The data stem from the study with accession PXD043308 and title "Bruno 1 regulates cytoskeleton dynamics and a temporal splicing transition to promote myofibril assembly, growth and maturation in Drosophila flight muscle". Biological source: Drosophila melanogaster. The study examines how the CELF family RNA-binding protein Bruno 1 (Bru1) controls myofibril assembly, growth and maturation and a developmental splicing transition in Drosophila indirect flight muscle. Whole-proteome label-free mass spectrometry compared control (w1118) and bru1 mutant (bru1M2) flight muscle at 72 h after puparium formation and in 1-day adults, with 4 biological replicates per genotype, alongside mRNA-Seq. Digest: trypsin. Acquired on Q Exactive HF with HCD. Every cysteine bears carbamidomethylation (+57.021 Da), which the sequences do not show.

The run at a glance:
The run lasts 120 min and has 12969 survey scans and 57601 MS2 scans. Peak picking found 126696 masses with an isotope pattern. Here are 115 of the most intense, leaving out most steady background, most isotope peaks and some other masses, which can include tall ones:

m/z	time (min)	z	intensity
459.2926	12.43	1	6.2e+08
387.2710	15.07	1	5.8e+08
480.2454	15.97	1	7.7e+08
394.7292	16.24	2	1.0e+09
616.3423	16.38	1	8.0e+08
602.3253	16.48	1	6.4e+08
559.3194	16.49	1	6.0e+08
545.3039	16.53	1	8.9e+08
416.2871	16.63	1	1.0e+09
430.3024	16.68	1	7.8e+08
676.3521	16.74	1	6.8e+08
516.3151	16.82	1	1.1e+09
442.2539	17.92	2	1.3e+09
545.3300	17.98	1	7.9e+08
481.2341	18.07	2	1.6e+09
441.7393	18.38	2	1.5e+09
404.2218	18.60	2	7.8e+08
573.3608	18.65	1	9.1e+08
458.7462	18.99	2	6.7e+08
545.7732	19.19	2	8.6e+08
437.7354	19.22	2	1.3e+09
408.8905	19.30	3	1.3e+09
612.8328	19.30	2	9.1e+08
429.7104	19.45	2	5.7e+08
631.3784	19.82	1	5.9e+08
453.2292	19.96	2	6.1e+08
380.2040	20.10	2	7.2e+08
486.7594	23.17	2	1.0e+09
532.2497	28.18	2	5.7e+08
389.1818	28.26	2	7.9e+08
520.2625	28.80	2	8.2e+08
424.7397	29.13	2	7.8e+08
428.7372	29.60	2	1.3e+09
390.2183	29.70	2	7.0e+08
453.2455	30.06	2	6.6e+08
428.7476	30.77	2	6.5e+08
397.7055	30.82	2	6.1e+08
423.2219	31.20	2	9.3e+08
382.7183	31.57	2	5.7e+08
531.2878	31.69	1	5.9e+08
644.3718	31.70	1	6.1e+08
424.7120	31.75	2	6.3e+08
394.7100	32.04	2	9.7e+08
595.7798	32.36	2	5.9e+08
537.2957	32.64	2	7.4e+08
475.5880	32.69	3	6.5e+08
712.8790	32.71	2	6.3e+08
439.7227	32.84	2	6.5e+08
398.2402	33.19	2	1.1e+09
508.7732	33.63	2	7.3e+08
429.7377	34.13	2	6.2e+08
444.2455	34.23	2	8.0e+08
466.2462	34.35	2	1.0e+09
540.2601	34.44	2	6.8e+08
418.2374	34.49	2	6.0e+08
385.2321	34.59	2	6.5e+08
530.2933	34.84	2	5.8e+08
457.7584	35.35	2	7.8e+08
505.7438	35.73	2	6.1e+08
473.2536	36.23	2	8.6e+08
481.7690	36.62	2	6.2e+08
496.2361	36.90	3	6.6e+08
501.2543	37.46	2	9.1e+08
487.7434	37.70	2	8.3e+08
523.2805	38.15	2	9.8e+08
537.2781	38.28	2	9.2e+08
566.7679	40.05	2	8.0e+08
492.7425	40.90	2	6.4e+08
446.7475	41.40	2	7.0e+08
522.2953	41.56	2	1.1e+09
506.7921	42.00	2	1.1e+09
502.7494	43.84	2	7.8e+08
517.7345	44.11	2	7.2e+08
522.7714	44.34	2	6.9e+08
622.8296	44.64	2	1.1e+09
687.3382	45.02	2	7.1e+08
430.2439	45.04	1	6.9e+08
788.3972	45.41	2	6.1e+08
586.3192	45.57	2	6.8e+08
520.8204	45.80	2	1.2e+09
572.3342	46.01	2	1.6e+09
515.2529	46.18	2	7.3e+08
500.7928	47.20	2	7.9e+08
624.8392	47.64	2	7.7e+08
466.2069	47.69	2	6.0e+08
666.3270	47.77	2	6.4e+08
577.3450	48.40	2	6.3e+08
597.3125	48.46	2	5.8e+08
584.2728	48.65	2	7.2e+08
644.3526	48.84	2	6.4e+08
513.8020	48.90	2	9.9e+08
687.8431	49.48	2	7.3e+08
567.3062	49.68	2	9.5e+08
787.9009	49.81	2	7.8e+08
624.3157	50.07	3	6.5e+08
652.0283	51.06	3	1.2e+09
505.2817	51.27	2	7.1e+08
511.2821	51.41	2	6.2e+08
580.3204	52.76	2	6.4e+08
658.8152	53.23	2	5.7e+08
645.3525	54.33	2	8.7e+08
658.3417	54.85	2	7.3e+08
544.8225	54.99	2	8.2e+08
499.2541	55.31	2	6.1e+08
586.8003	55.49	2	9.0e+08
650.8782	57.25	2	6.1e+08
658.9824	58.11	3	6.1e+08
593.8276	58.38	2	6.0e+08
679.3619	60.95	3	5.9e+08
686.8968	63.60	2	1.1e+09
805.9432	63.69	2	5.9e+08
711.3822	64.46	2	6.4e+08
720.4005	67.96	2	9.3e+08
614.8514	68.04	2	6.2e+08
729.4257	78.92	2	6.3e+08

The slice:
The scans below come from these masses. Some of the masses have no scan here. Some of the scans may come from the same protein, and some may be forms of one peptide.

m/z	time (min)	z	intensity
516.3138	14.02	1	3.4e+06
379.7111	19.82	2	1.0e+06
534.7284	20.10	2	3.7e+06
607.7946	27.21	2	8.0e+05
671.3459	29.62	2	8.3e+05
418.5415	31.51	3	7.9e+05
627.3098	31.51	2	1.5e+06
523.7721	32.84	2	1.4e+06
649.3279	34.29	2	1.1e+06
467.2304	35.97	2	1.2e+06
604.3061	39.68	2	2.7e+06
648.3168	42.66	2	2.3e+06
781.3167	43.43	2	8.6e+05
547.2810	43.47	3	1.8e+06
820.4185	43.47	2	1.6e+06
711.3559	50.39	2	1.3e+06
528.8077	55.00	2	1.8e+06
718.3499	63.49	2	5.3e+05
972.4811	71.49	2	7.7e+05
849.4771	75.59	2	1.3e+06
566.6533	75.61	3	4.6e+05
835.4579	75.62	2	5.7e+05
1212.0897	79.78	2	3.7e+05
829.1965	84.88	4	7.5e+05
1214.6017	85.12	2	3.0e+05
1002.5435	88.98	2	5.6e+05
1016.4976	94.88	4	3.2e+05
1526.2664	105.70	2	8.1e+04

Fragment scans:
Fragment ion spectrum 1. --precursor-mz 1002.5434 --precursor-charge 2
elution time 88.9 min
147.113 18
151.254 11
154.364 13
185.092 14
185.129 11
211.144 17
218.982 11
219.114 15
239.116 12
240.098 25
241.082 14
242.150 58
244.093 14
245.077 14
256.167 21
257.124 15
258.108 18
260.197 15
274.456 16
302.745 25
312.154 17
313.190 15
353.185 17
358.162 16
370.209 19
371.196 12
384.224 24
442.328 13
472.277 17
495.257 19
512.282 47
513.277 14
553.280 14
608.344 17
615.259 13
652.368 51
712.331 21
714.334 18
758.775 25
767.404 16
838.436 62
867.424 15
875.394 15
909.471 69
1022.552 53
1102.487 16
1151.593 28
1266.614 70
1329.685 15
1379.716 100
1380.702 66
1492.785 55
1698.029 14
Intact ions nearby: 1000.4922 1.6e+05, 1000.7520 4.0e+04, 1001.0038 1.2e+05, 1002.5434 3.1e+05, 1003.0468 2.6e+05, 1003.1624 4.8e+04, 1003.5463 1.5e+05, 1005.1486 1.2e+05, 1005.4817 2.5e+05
Fragment assignments:
  1379.716 y12
  1266.614 y11
  909.471 y8
  838.436 y7
  242.150 int. LQ
  1492.785 y13
  1022.552 y9
  652.368 y5
  512.282 b5
  1151.593 y10
  384.224 b4
  256.167 b3
  495.257 b5-NH3
  370.209 int. LQQ
  147.113 y1
  258.108 int. AAD
  472.277 y4-NH3
  608.344 b6-NH3
  358.162 int. LDE
  767.404 y6
  257.124 int. QQ
  260.197 y2
  245.077 int. DE
  371.196 int. IAAD
  185.129 int. AL
What it could be:
  AALQQILDEIAADYQTLK	90%

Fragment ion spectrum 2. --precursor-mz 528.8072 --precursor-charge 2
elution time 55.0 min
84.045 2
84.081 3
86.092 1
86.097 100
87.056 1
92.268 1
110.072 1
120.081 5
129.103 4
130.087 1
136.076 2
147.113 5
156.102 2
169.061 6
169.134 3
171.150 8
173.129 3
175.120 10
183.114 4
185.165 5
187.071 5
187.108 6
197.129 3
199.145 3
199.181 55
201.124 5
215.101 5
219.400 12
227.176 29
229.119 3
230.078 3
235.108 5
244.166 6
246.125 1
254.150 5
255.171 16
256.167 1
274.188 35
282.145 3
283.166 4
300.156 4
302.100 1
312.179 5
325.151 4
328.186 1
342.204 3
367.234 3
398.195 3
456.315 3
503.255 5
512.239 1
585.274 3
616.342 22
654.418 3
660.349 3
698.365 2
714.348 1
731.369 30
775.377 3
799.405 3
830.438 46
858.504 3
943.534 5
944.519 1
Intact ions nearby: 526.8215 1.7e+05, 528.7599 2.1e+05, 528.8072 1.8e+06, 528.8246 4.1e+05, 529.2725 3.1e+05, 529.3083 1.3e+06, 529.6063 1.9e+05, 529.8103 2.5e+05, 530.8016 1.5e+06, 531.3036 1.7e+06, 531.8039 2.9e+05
Fragment assignments:
  86.097 immonium L/I
  199.181 a2
  830.438 y7
  274.188 y2
  731.369 y6
  227.176 b2
  616.342 y5
  175.120 y1
  187.108 int. VD-CO
  503.255 y4
  201.124 int. DL-CO
  215.101 int. VD
  229.119 int. DL
  230.078 int. ND
  328.186 int. LVD
  714.348 y6-NH3
  87.056 immonium N
What it could be:
  LLVDLNDVR	99%

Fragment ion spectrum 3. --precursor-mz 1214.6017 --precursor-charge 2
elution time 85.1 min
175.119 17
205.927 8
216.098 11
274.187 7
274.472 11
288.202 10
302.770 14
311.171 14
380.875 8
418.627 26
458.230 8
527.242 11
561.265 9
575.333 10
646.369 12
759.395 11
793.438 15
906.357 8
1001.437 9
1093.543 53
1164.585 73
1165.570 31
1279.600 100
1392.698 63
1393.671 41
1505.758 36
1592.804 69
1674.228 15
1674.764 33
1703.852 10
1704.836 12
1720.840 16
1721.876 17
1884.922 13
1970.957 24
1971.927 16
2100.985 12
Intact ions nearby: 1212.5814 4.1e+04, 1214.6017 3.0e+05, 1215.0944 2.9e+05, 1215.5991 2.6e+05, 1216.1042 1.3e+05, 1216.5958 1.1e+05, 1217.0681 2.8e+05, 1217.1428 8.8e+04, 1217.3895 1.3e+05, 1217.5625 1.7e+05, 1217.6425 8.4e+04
Fragment assignments:
  1279.600 y11
  1164.585 y10
  1592.804 y14
  1392.698 y12
  1093.543 y9
  1505.758 y13
  1970.957 y17
  175.119 y1
  1720.840 y15
  793.438 y6
  311.171 b3-H2O
  646.369 y5
  216.098 b2
  527.242 b5-H2O
  575.333 y4
  288.202 y2
  1703.852 y15-NH3
  458.230 b4
What it could be:
  NTIESYQSLIDAGNEFATWLR	90%

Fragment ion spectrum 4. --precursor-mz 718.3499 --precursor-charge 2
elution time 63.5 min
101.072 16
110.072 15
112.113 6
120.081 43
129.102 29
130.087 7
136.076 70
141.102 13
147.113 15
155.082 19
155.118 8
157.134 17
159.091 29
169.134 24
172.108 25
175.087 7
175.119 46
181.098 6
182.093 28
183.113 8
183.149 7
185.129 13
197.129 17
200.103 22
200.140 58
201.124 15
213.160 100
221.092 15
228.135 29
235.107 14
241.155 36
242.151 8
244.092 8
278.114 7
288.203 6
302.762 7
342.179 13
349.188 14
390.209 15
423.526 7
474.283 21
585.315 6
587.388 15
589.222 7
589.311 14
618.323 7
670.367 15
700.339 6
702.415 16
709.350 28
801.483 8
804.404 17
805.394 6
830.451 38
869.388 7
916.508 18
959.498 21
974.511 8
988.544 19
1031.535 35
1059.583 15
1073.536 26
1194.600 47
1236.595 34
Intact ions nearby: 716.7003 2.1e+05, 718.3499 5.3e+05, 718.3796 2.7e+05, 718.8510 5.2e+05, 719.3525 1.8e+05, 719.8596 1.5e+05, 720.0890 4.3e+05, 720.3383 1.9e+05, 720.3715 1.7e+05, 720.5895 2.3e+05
Fragment assignments:
  136.076 immonium Y
  175.119 y1
  830.451 y6
  1236.595 y9
  159.091 immonium W
  182.093 b2-H2O
  709.350 precursor-H2O^2+
  1073.536 y8
  172.108 a2
  200.103 b2
  474.283 y3
  959.498 y7
  101.072 a1
  589.311 y4
  589.222 b5-NH3
  700.339 y5-NH3
  288.203 y2
What it could be:
  QAYNELQDWLR	99%

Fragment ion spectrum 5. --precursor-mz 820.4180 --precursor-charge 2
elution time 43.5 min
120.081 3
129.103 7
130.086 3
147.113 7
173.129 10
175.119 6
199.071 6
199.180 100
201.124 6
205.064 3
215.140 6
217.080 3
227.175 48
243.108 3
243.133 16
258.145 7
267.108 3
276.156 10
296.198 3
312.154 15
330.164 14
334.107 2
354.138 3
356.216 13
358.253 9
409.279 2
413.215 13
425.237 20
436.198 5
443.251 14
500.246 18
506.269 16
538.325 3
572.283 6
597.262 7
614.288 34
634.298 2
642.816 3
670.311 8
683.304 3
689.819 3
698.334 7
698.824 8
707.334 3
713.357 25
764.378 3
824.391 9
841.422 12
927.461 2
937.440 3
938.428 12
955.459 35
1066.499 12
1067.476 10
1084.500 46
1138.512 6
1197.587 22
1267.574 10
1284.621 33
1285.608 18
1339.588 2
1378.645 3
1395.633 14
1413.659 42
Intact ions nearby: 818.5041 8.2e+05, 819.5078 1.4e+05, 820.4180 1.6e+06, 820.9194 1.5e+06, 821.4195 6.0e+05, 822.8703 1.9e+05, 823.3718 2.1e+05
Fragment assignments:
  199.180 a2
  227.175 b2
  1084.500 y9
  1413.659 y12
  955.459 y8
  614.288 y5
  1284.621 y11
  713.357 y6
  1197.587 y10
  425.237 b4-H2O
  500.246 y4
  243.133 int. IE
  312.154 int. IES-H2O
  443.251 b4
  330.164 int. IES
  413.215 y3
  356.216 b3
  841.422 y7
  1066.499 y9-H2O
  938.428 y8-NH3
  1067.476 y9-NH3
  276.156 y2
  173.129 int. SL-CO
  824.391 y7-NH3
  698.824 y12-NH3^2+
  698.334 y12-H2O^2+
  129.103 y1-H2O
  597.262 y5-NH3
  147.113 y1
  258.145 y2-H2O
  199.071 int. ES-H2O
  215.140 int. IE-CO
  201.124 int. SL
  642.816 y11^2+
  130.086 y1-NH3
  267.108 int. HE
  707.334 y12^2+
  217.080 int. ES
  354.138 int. SHE
  243.108 int. NQ
  937.440 y8-H2O
  538.325 b5-H2O
  634.298 y11-NH3^2+
What it could be:
  IIESLENQVNSHEK	99%

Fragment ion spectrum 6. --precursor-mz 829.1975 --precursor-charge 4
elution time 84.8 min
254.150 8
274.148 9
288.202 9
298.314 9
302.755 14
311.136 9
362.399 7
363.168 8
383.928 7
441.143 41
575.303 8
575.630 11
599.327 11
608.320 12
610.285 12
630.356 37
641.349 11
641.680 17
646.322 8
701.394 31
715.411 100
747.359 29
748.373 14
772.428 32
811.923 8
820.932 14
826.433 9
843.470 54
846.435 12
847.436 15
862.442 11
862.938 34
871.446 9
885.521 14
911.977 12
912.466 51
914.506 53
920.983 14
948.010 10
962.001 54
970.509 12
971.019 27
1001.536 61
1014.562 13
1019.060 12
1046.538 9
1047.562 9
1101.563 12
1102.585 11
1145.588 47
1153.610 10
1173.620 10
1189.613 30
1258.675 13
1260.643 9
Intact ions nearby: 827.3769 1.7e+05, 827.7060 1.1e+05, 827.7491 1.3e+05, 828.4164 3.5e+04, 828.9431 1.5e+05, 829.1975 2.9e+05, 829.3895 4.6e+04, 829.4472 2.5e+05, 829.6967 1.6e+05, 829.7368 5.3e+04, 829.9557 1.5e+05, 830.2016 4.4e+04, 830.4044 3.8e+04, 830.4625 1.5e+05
Fragment assignments:
  715.411 y6
  1001.536 y9
  962.001 b18-NH3^2+
  843.470 y7
  914.506 y8
  912.466 b17-NH3^2+
  862.938 b16-NH3^2+
  1189.613 y11
  971.019 b18^2+ 13C
  920.983 b17^2+
  970.509 b18^2+
  610.285 b6-NH3
  911.977 b17-H2O^2+
  862.442 b16-H2O^2+
  1102.585 y10
  288.202 y2
  826.433 y7-NH3
  311.136 b3-NH3
  1260.643 y12
  871.446 b16^2+
What it could be:
  QAQGELLVEHLVHTGEVVLASTSAQGQEIIR isolated at M+1	90%

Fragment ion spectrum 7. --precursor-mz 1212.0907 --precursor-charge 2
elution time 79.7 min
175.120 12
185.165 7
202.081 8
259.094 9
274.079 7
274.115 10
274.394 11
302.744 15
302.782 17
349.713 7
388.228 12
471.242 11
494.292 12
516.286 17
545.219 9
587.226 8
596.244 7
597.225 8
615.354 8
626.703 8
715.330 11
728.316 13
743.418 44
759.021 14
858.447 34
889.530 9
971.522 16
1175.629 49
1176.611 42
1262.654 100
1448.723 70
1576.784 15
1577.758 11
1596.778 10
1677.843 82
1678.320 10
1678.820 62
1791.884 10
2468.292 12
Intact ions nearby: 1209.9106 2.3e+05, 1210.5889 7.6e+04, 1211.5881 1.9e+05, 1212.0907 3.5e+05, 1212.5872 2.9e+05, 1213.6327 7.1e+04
Fragment assignments:
  1262.654 y11
  1677.843 y14
  1448.723 y12
  1175.629 y10
  743.418 y6
  858.447 y7
  516.286 y4
  971.522 y8
  1576.784 y13
  728.316 b7-NH3
  388.228 y3
  175.120 y1
  545.219 b5
  202.081 b2
  615.354 y5
What it could be:
  SNLDDSITQWSGFLDQVQNVR isolated at M+1	99%

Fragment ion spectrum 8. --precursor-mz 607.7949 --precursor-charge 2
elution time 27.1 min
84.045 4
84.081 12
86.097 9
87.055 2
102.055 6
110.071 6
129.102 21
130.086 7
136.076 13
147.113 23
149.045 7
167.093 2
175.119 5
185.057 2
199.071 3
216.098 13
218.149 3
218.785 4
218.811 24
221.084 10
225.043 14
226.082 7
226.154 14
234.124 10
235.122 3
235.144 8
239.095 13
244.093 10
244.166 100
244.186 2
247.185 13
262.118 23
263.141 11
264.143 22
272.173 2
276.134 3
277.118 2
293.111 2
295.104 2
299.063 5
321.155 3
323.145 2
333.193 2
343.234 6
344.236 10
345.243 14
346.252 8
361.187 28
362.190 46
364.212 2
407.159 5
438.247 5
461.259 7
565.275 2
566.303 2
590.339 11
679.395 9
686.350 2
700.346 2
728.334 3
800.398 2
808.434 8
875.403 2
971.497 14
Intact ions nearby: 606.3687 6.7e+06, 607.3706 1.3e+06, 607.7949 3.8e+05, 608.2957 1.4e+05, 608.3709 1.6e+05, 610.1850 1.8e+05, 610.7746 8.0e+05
Fragment assignments:
  244.166 y2
  147.113 y1
  129.102 y1-H2O
  226.154 y2-H2O
  971.497 y8
  216.098 a2
  136.076 immonium Y
  84.081 immonium K-NH3
  244.093 b2
  679.395 y6
  86.097 immonium L/I
  808.434 y7
  226.082 b2-H2O
  130.086 y1-NH3
  102.055 immonium E
  110.071 immonium H
  407.159 b3
  438.247 y4
  84.045 immonium E-H2O
  566.303 y5
  323.145 int. QGH
  87.055 a1
What it could be:
  NEYELQGHPK	99%

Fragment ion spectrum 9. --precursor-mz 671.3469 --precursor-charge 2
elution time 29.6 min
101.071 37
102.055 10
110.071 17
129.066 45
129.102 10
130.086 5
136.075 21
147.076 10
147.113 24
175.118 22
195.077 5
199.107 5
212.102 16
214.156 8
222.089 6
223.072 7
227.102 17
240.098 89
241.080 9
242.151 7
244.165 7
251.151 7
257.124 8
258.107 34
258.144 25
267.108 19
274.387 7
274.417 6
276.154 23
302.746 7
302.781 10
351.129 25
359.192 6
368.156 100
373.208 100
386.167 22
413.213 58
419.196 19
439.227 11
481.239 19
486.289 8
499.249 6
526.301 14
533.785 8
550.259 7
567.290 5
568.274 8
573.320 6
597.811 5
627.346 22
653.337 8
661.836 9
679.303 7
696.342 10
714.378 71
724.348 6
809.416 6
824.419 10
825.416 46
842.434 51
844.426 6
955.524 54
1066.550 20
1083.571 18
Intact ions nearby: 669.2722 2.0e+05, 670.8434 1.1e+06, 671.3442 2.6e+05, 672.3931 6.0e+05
Fragment assignments:
  368.156 b3-H2O
  240.098 b2-H2O
  714.378 y6
  413.213 y3
  955.524 y8
  842.434 y7
  825.416 y7-NH3
  101.071 immonium Q
  258.107 b2
  258.144 y2-H2O
  147.113 y1
  276.154 y2
  386.167 b3
  627.346 y5
  1066.550 y9-NH3
  481.239 b4-H2O
  267.108 int. HE
  1083.571 y9
  110.071 immonium H
  526.301 y4
  439.227 int. STLH
  824.419 y7-H2O
  129.102 y1-H2O
  102.055 a1
  241.080 b2-NH3
  661.836 precursor-H2O^2+
  533.785 y9-NH3^2+
  257.124 int. QQ
  214.156 int. QL-CO
  242.151 int. QL
  251.151 int. LH
  499.249 b4
  130.086 y1-NH3
  597.811 y10-NH3^2+
What it could be:
  EQQLQSTLHEK isolated at M+1	99%

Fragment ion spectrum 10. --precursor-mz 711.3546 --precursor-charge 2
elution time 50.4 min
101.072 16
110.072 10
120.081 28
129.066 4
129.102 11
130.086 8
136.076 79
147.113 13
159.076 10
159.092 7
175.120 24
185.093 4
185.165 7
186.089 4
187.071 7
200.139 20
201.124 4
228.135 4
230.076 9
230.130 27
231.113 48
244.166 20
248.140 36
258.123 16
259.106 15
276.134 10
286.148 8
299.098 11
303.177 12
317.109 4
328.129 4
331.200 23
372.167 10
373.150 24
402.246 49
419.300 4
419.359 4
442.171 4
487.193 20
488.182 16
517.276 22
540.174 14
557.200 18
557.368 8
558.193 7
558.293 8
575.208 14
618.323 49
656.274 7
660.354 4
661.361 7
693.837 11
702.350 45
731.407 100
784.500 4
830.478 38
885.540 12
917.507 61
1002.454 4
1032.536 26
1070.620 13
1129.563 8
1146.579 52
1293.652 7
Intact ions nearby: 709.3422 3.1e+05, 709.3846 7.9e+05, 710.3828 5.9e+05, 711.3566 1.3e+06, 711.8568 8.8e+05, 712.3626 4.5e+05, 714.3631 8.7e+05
Fragment assignments:
  731.407 y6
  917.507 y8
  1146.579 y10
  402.246 y3
  618.323 y5
  702.350 precursor-H2O^2+
  830.478 y7
  248.140 a2
  120.081 immonium F
  1032.536 y9
  175.120 y1
  373.150 b3-NH3
  517.276 y4
  200.139 int. VQ-CO
  487.193 b4-H2O
  258.123 b2-H2O
  488.182 b4-NH3
  101.072 a1
  259.106 b2-NH3
  575.208 b5-NH3
  303.177 y2
  299.098 int. NDS-H2O
  276.134 b2
  372.167 b3-H2O
  230.076 int. ND
  1129.563 y10-NH3
  286.148 y2-NH3
  1293.652 y11
  228.135 int. VQ
  317.109 int. NDS
  1002.454 b9-H2O
What it could be:
  QFNDSVLTDVQR	99%

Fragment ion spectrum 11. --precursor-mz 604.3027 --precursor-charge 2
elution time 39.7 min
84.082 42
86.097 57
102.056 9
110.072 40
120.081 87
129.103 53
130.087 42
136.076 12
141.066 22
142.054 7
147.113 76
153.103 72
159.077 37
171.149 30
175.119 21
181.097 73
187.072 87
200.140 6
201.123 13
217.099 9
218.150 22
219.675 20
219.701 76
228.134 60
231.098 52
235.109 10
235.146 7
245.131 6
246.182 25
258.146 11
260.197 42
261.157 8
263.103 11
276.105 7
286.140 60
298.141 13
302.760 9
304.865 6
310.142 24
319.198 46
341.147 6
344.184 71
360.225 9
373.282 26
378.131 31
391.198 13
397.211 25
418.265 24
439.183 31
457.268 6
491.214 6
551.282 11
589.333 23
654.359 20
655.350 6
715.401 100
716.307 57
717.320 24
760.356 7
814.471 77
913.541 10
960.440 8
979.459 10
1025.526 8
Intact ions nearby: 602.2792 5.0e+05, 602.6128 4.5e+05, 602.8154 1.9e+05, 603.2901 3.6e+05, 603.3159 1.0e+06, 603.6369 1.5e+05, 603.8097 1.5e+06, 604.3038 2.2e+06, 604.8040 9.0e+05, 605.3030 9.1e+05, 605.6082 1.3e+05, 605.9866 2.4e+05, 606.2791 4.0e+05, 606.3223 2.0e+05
Fragment assignments:
  120.081 immonium F
  147.113 y1
  86.097 immonium L/I
  129.103 y1-H2O
  130.087 y1-NH3
  84.082 immonium K-NH3
  378.131 b3
  589.333 y5
  263.103 b2
  235.109 a2
  360.225 y3
  261.157 y2
  491.214 b4
What it could be:
  FDDLQTQVNK	90%

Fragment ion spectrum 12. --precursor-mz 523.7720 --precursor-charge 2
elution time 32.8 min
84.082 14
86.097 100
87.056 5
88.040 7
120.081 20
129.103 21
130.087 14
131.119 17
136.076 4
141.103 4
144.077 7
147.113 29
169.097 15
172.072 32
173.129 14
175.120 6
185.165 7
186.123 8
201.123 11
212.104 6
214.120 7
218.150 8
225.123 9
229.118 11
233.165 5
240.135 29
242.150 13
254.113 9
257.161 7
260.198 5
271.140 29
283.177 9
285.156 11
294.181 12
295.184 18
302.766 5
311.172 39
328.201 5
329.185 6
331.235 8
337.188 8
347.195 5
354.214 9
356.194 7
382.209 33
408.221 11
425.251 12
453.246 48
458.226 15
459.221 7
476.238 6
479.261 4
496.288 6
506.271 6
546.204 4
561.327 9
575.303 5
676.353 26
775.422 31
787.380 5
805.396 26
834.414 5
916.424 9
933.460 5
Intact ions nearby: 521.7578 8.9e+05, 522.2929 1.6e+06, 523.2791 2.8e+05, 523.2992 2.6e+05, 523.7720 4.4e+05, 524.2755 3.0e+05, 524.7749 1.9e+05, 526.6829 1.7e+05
Fragment assignments:
  86.097 immonium L/I
  147.113 y1
  676.353 y6
  805.396 y7
  129.103 y1-H2O
  458.226 y8-H2O^2+
  130.087 y1-NH3
  84.082 immonium K-NH3
  242.150 b2
  225.123 b2-NH3
  561.327 y5
  916.424 y8-NH3
  331.235 y3
  88.040 immonium D
  260.198 y2
  787.380 y7-H2O
  933.460 y8
What it could be:
  IQEDTEALK	99%

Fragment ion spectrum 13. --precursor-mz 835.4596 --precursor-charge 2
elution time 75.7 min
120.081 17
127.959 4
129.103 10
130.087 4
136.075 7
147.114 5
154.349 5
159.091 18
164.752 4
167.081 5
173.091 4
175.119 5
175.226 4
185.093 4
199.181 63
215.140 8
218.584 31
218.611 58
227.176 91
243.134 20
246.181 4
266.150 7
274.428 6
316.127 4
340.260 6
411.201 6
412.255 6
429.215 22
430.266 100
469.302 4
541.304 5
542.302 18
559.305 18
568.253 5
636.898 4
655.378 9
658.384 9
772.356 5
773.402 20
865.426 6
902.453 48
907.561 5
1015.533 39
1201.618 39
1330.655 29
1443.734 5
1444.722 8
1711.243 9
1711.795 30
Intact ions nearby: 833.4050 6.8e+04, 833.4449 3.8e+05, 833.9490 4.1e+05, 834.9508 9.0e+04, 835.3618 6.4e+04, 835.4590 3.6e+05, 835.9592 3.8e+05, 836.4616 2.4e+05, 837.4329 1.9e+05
Fragment assignments:
  430.266 y4
  227.176 b2
  199.181 a2
  902.453 y8
  1015.533 y9
  1201.618 y10
  1330.655 y11
  429.215 int. IEW
  773.402 y7
  243.134 int. IE
  159.091 immonium W
  559.305 y5
  129.103 y1-H2O
  658.384 y6
  655.378 b5
  215.140 int. IE-CO
  340.260 b3
  411.201 int. IEW-H2O
  412.255 y4-H2O
  1443.734 y12
  167.081 int. PS-H2O
  147.114 y1
  541.304 y5-H2O
  469.302 b4
  185.093 int. PS
  316.127 int. EW
  246.181 y2
  130.087 y1-NH3
What it could be:
  ILIEWLEDVEPSVK	99%

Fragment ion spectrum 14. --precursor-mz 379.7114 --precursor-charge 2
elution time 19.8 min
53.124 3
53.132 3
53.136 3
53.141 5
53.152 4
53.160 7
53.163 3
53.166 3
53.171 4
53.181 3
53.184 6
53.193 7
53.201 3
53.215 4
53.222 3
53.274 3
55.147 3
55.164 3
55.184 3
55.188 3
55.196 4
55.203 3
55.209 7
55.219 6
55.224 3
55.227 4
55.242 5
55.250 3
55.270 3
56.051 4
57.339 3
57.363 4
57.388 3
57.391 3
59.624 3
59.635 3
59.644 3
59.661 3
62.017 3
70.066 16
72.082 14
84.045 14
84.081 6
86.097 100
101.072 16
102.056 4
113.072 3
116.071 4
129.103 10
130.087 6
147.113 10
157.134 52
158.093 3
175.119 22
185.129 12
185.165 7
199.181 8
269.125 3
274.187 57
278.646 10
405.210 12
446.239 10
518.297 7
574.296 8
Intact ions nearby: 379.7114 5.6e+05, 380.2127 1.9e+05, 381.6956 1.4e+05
Fragment assignments:
  86.097 immonium L/I
  274.187 y2
  157.134 a2
  175.119 y1
  101.072 immonium Q
  84.045 immonium Q-NH3
  72.082 immonium V
  185.129 b2
  446.239 y4
  278.646 y5-H2O^2+
  574.296 y5
  158.093 y1-NH3
What it could be:
  ALQGDVR	25%

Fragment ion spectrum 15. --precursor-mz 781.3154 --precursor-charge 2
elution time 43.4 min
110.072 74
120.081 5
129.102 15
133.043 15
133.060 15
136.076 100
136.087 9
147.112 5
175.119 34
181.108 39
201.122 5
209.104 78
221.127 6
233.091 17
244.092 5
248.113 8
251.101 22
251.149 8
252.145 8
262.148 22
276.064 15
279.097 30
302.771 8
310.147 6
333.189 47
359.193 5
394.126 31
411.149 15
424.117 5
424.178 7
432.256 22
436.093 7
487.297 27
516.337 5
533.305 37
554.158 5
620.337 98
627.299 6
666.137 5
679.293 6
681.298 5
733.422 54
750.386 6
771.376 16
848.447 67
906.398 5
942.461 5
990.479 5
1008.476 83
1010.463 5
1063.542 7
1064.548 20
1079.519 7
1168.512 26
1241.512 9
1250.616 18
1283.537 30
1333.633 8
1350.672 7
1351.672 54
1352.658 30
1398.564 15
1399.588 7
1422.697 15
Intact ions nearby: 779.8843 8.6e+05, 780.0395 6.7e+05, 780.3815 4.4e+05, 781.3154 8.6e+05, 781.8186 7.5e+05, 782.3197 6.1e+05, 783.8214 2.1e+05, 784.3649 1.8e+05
Fragment assignments:
  136.076 immonium Y
  620.337 y6
  1008.476 y9
  848.447 y8
  733.422 y7
  333.189 y3
  533.305 y5
  175.119 y1
  394.126 b3
  1283.537 y11
  279.097 b2
  1168.512 y10
  262.148 y2
  251.101 a2
  432.256 y4
  133.043 immonium C(cam)
  1398.564 y12
  276.064 int. DC
  436.093 int. DCC
  359.193 int. STVA
  201.122 int. LS
  990.479 y9-H2O
  554.158 b4
What it could be:
  YDDCCDLSTVASR	99%

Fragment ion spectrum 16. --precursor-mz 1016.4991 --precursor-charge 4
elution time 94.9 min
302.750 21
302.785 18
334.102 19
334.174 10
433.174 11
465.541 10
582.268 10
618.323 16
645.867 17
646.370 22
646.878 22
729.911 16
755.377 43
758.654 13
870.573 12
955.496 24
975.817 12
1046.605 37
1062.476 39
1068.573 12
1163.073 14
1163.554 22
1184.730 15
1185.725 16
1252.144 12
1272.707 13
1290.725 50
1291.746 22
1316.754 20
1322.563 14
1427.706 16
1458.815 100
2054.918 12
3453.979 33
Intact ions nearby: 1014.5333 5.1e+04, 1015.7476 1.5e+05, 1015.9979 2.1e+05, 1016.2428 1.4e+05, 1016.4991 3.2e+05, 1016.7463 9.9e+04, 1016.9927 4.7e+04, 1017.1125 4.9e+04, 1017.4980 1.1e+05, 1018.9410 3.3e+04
Fragment assignments:
  755.377 y6
  955.496 y8
  618.323 y5
  1163.073 y19^2+
  1068.573 y9
  433.174 b4
What it could be:
  AVM(+15.99)DAQEFIDATLNTVHYWGDLDLEQISLHTNLDR isolated at M+3	40%
  AVM(+15.99)DAQEFIDATLN(+0.98)TVHYWGDLDLEQISLHTNLDR isolated at M+2	10%
  AVM(+15.99)DAQEFIDATLNTVHYWGDLDLEQ(+0.98)ISLHTNLDR isolated at M+2	5%
A deamidated peptide is hard to tell from a heavier isotope of the unmodified one.

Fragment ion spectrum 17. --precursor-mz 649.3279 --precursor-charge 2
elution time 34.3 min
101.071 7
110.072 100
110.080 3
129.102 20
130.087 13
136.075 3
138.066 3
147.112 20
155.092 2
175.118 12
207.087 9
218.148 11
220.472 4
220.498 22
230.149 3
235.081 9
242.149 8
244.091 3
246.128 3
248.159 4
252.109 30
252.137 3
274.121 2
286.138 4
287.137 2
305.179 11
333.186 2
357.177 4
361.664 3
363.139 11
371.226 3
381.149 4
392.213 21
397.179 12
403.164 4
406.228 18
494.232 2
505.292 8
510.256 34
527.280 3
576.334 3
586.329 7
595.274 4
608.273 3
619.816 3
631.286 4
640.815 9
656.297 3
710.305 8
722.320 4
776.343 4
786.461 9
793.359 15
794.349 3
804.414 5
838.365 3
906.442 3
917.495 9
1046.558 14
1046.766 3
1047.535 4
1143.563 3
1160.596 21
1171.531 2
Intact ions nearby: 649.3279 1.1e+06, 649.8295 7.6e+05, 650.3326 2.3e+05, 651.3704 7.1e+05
Fragment assignments:
  110.072 immonium H
  252.109 b2
  1160.596 y11
  392.213 y4
  147.112 y1
  129.102 y1-H2O
  793.359 b7
  1046.558 y10
  130.087 y1-NH3
  397.179 b7^2+
  218.148 y2
  363.139 b3-H2O
  305.179 y3
  235.081 b2-NH3
  917.495 y9
  640.815 precursor-NH3^2+
  505.292 y5
  804.414 y8
  357.177 int. NEL
  776.343 b7-NH3
  381.149 b3
  722.320 b6
  244.091 int. NE
  906.442 b8
  608.273 b5
  361.664 b6^2+
  576.334 y6
  1143.563 y11-NH3
  494.232 b4
What it could be:
  HNELNNALSSAK	99%

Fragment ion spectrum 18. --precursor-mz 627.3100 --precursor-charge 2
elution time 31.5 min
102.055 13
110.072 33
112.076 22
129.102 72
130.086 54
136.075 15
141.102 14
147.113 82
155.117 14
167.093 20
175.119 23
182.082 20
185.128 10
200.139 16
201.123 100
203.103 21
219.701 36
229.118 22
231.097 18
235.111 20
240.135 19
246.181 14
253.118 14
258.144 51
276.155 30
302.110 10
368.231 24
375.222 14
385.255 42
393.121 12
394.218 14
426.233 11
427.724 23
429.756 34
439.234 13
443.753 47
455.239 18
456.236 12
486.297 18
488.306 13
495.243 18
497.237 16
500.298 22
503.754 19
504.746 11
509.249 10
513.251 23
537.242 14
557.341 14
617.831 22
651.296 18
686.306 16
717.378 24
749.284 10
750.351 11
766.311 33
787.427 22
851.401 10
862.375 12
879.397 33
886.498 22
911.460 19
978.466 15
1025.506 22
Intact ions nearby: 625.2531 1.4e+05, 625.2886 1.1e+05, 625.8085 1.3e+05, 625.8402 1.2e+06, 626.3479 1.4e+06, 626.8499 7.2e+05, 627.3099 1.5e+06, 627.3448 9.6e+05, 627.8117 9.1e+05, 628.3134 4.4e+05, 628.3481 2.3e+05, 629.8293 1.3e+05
Fragment assignments:
  201.123 a2
  147.113 y1
  129.102 y1-H2O
  130.086 y1-NH3
  258.144 y2-H2O
  766.311 b7
  110.072 immonium H
  879.397 b8
  276.155 y2
  717.378 y6
  513.251 y9^2+
  427.724 y7^2+
  1025.506 y9
  229.118 b2
  911.460 y8
  978.466 b9
  375.222 y3
  537.242 b5
  102.055 immonium E
  488.306 y4
  456.236 y8^2+
  862.375 b8-NH3
  504.746 y9-NH3^2+
  509.249 a5
  749.284 b7-NH3
  851.401 a8
What it could be:
  DINGHNDIVEK	99%

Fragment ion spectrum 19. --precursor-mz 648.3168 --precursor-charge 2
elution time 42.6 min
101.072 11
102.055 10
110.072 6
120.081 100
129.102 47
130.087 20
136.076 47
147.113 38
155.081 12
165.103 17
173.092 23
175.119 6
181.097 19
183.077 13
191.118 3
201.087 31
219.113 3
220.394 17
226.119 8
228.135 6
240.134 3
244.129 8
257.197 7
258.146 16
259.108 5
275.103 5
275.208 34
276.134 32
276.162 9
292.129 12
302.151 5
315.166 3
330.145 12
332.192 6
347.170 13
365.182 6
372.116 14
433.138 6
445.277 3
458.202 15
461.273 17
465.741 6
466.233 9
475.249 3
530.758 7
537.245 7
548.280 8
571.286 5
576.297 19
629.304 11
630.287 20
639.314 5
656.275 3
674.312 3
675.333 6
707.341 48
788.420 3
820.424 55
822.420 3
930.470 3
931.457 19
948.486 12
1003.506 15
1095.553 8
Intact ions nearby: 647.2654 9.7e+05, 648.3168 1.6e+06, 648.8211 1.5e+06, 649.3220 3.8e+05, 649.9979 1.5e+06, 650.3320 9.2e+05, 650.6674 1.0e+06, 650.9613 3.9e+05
Fragment assignments:
  136.076 immonium Y
  129.102 y1-H2O
  147.113 y1
  130.087 y1-NH3
  1003.506 y9
  292.129 b2
  101.072 immonium Q
  332.192 y3
  675.333 y6
  365.182 a3
  275.103 b2-NH3
  445.277 y4
  315.166 y3-NH3
  788.420 y7
What it could be:
  YQTNLDDLNAK isolated at M+1	85%

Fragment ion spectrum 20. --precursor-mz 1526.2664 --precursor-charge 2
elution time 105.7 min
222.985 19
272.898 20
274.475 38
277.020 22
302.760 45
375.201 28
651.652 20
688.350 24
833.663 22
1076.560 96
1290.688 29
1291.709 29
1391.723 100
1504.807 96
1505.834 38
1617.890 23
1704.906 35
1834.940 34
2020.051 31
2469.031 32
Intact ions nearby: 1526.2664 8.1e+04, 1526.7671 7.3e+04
Fragment assignments:
  1391.723 y13
  1076.560 y10
  1504.807 y14
  1704.906 y16
  2020.051 y18
  1290.688 y12
  375.201 y3
  688.350 y6
  1617.890 y15
What it could be:
  SQIDTTQQEWESLLTTISSTIEAIEAR isolated at M+1	85%

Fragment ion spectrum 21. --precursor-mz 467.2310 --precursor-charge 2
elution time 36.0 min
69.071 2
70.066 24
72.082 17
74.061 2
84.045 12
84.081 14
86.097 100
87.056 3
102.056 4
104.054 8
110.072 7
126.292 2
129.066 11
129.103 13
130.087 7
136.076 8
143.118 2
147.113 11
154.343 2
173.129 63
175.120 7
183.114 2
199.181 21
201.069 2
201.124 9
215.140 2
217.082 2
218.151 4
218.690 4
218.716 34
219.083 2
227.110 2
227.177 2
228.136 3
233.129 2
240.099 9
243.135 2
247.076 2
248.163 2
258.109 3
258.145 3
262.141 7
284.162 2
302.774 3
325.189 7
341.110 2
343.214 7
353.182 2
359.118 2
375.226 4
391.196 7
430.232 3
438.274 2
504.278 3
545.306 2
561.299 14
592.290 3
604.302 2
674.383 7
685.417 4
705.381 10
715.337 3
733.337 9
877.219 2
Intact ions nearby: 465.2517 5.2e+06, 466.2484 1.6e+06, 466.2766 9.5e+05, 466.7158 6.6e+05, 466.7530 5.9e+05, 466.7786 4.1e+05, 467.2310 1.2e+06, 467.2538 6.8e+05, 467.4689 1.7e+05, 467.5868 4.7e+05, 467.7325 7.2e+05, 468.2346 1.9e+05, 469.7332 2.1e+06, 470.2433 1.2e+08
Fragment assignments:
  86.097 immonium L/I
  173.129 a2
  84.081 immonium K-NH3
  129.103 y1-H2O
  84.045 immonium E-H2O
  147.113 y1
  201.124 b2
  733.337 y6
  130.087 y1-NH3
  262.141 y2
  102.056 immonium E
  375.226 y3
  715.337 y6-H2O
  87.056 immonium N
  341.110 int. END-H2O
  604.302 y5
  183.114 b2-H2O
  215.140 int. LE-CO
  243.135 int. LE
  359.118 int. END
What it could be:
  SLENDLDK	95%

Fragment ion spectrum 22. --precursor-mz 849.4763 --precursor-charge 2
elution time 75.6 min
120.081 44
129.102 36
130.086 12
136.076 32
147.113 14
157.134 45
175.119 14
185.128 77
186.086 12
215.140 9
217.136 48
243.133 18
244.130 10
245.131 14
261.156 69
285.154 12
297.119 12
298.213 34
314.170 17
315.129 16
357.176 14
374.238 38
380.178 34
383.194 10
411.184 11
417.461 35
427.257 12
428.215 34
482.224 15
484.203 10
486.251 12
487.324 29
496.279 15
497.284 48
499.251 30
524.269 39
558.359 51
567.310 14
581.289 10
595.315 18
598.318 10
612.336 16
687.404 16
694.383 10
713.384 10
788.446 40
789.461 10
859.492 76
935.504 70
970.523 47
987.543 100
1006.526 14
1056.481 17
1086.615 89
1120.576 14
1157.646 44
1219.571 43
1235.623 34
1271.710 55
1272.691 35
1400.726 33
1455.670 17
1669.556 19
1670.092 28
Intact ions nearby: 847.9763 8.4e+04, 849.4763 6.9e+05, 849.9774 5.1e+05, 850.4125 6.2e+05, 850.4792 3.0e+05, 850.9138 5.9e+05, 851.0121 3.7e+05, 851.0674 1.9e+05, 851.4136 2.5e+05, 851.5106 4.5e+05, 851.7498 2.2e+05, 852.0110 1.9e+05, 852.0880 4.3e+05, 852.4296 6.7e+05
Fragment assignments:
  987.543 y9
  1086.615 y10
  185.128 b2
  859.492 y8
  261.156 y2
  1271.710 y12
  558.359 y5
  970.523 y9-NH3
  157.134 a2
  1157.646 y11
  788.446 y7
  524.269 b5-NH3
  374.238 y3
  129.102 y1-H2O
  298.213 b3
  428.215 int. AIEN
  1400.726 y13
  487.324 y4
  595.315 b6-NH3
  243.133 int. IE
  314.170 int. AIE
  687.404 y6
  612.336 b6
  315.129 int. ENA
  357.176 int. IEN
  147.113 y1
  297.119 int. ENA-H2O
  285.154 int. NAV
  427.257 b4
  186.086 int. NA
  130.086 y1-NH3
  244.130 y2-NH3
  694.383 b7-NH3
  215.140 int. IE-CO
What it could be:
  LAIENAVQATEALLNK	99%

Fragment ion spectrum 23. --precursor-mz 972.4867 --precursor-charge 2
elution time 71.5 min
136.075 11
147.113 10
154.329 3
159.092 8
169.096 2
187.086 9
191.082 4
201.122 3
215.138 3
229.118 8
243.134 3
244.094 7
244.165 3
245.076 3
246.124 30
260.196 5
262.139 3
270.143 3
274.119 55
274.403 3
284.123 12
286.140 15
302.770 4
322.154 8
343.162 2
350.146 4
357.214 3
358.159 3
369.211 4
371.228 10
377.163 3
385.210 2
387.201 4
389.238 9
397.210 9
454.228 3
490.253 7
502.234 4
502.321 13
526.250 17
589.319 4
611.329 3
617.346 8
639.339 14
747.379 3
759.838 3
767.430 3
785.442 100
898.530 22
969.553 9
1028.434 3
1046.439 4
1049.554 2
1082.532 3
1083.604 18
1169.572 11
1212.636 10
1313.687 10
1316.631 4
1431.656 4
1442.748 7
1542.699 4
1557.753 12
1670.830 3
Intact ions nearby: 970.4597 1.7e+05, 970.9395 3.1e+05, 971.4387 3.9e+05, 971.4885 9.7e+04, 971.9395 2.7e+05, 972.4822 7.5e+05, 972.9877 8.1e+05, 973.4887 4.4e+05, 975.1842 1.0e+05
Fragment assignments:
  785.442 y7
  274.119 b2
  246.124 a2
  898.530 y8
  1083.604 y10
  526.250 int. PADIE
  502.321 y4
  284.123 int. PAD
  1557.753 y14
  147.113 y1
  1313.687 y12
  1212.636 y11
  371.228 y3-H2O
  969.553 y9
  389.238 y3
  397.210 int. LPAD
  159.092 immonium W
  617.346 y5
  229.118 int. LD
  244.094 int. EN
  1442.748 y13
  260.196 y2
  502.234 b4
  387.201 b3
  1046.439 b9
  1028.434 b9-H2O
  245.076 int. DE
  201.122 int. LD-CO
  243.134 int. IE
  215.138 int. IE-CO
  1670.830 y15
  767.430 y7-H2O
  358.159 int. LDE
  169.096 int. PA
What it could be:
  SWLDETENALPADIELK	99%

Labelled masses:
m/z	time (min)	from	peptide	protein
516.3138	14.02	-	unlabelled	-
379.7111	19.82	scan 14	ALQGDVR (only a guess)	Msp300, if the peptide is right
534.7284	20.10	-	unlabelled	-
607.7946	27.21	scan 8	NEYELQGHPK	Msp300
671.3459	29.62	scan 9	EQQLQSTLHEK isolated at M+1	Msp300
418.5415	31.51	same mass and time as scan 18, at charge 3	DINGHNDIVEK	Msp300
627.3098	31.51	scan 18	DINGHNDIVEK	Msp300
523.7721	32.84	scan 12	IQEDTEALK	Msp300
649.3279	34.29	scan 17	HNELNNALSSAK	Msp300
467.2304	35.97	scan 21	SLENDLDK	Msp300
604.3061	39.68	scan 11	FDDLQTQVNK	Msp300
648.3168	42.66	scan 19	YQTNLDDLNAK isolated at M+1	Msp300
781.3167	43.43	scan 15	YDDCCDLSTVASR	Msp300
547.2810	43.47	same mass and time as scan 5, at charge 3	IIESLENQVNSHEK	Msp300
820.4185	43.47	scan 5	IIESLENQVNSHEK	Msp300
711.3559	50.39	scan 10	QFNDSVLTDVQR	Msp300
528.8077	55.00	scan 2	LLVDLNDVR	Msp300
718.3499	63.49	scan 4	QAYNELQDWLR	Msp300
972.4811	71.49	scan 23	SWLDETENALPADIELK	Msp300
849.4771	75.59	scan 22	LAIENAVQATEALLNK	Msp300
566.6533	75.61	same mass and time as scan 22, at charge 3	LAIENAVQATEALLNK	Msp300
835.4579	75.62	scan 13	ILIEWLEDVEPSVK	Msp300
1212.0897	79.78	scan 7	SNLDDSITQWSGFLDQVQNVR isolated at M+1	Msp300
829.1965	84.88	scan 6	QAQGELLVEHLVHTGEVVLASTSAQGQEIIR isolated at M+1	Msp300
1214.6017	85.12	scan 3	NTIESYQSLIDAGNEFATWLR	Msp300
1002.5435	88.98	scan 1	AALQQILDEIAADYQTLK	Msp300
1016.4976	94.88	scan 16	AVM(+15.99)DAQEFIDATLNTVHYWGDLDLEQISLHTNLDR isolated at M+3 (only a guess)	Msp300, if the peptide is right
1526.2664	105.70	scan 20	SQIDTTQQEWESLLTTISSTIEAIEAR isolated at M+1	Msp300

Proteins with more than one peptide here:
- Scans 1, 2, 3, 4, 5, 6, 7, 8, 9, 10, 11, 12, 13, 15, 17, 18, 19, 20, 21, 22 and 23: 21 peptides of Muscle-specific protein 300 kDa (Msp300, M9MRD1). These scans cover residues 3857-3868, 3989-3999, 4520-4532, 4620-4636, 4791-4817, 5025-5045, 5173-5219, 5572-5592, 5869-5877, 5883-5891, 5910-5923, 5948-5958, 5981-6004, 6007-6017, 6474-6484, 6861-6870, 7036-7043, 7085-7096 and 7111-7128 of its 12345 residues. Scans 14 and 16 may belong here too.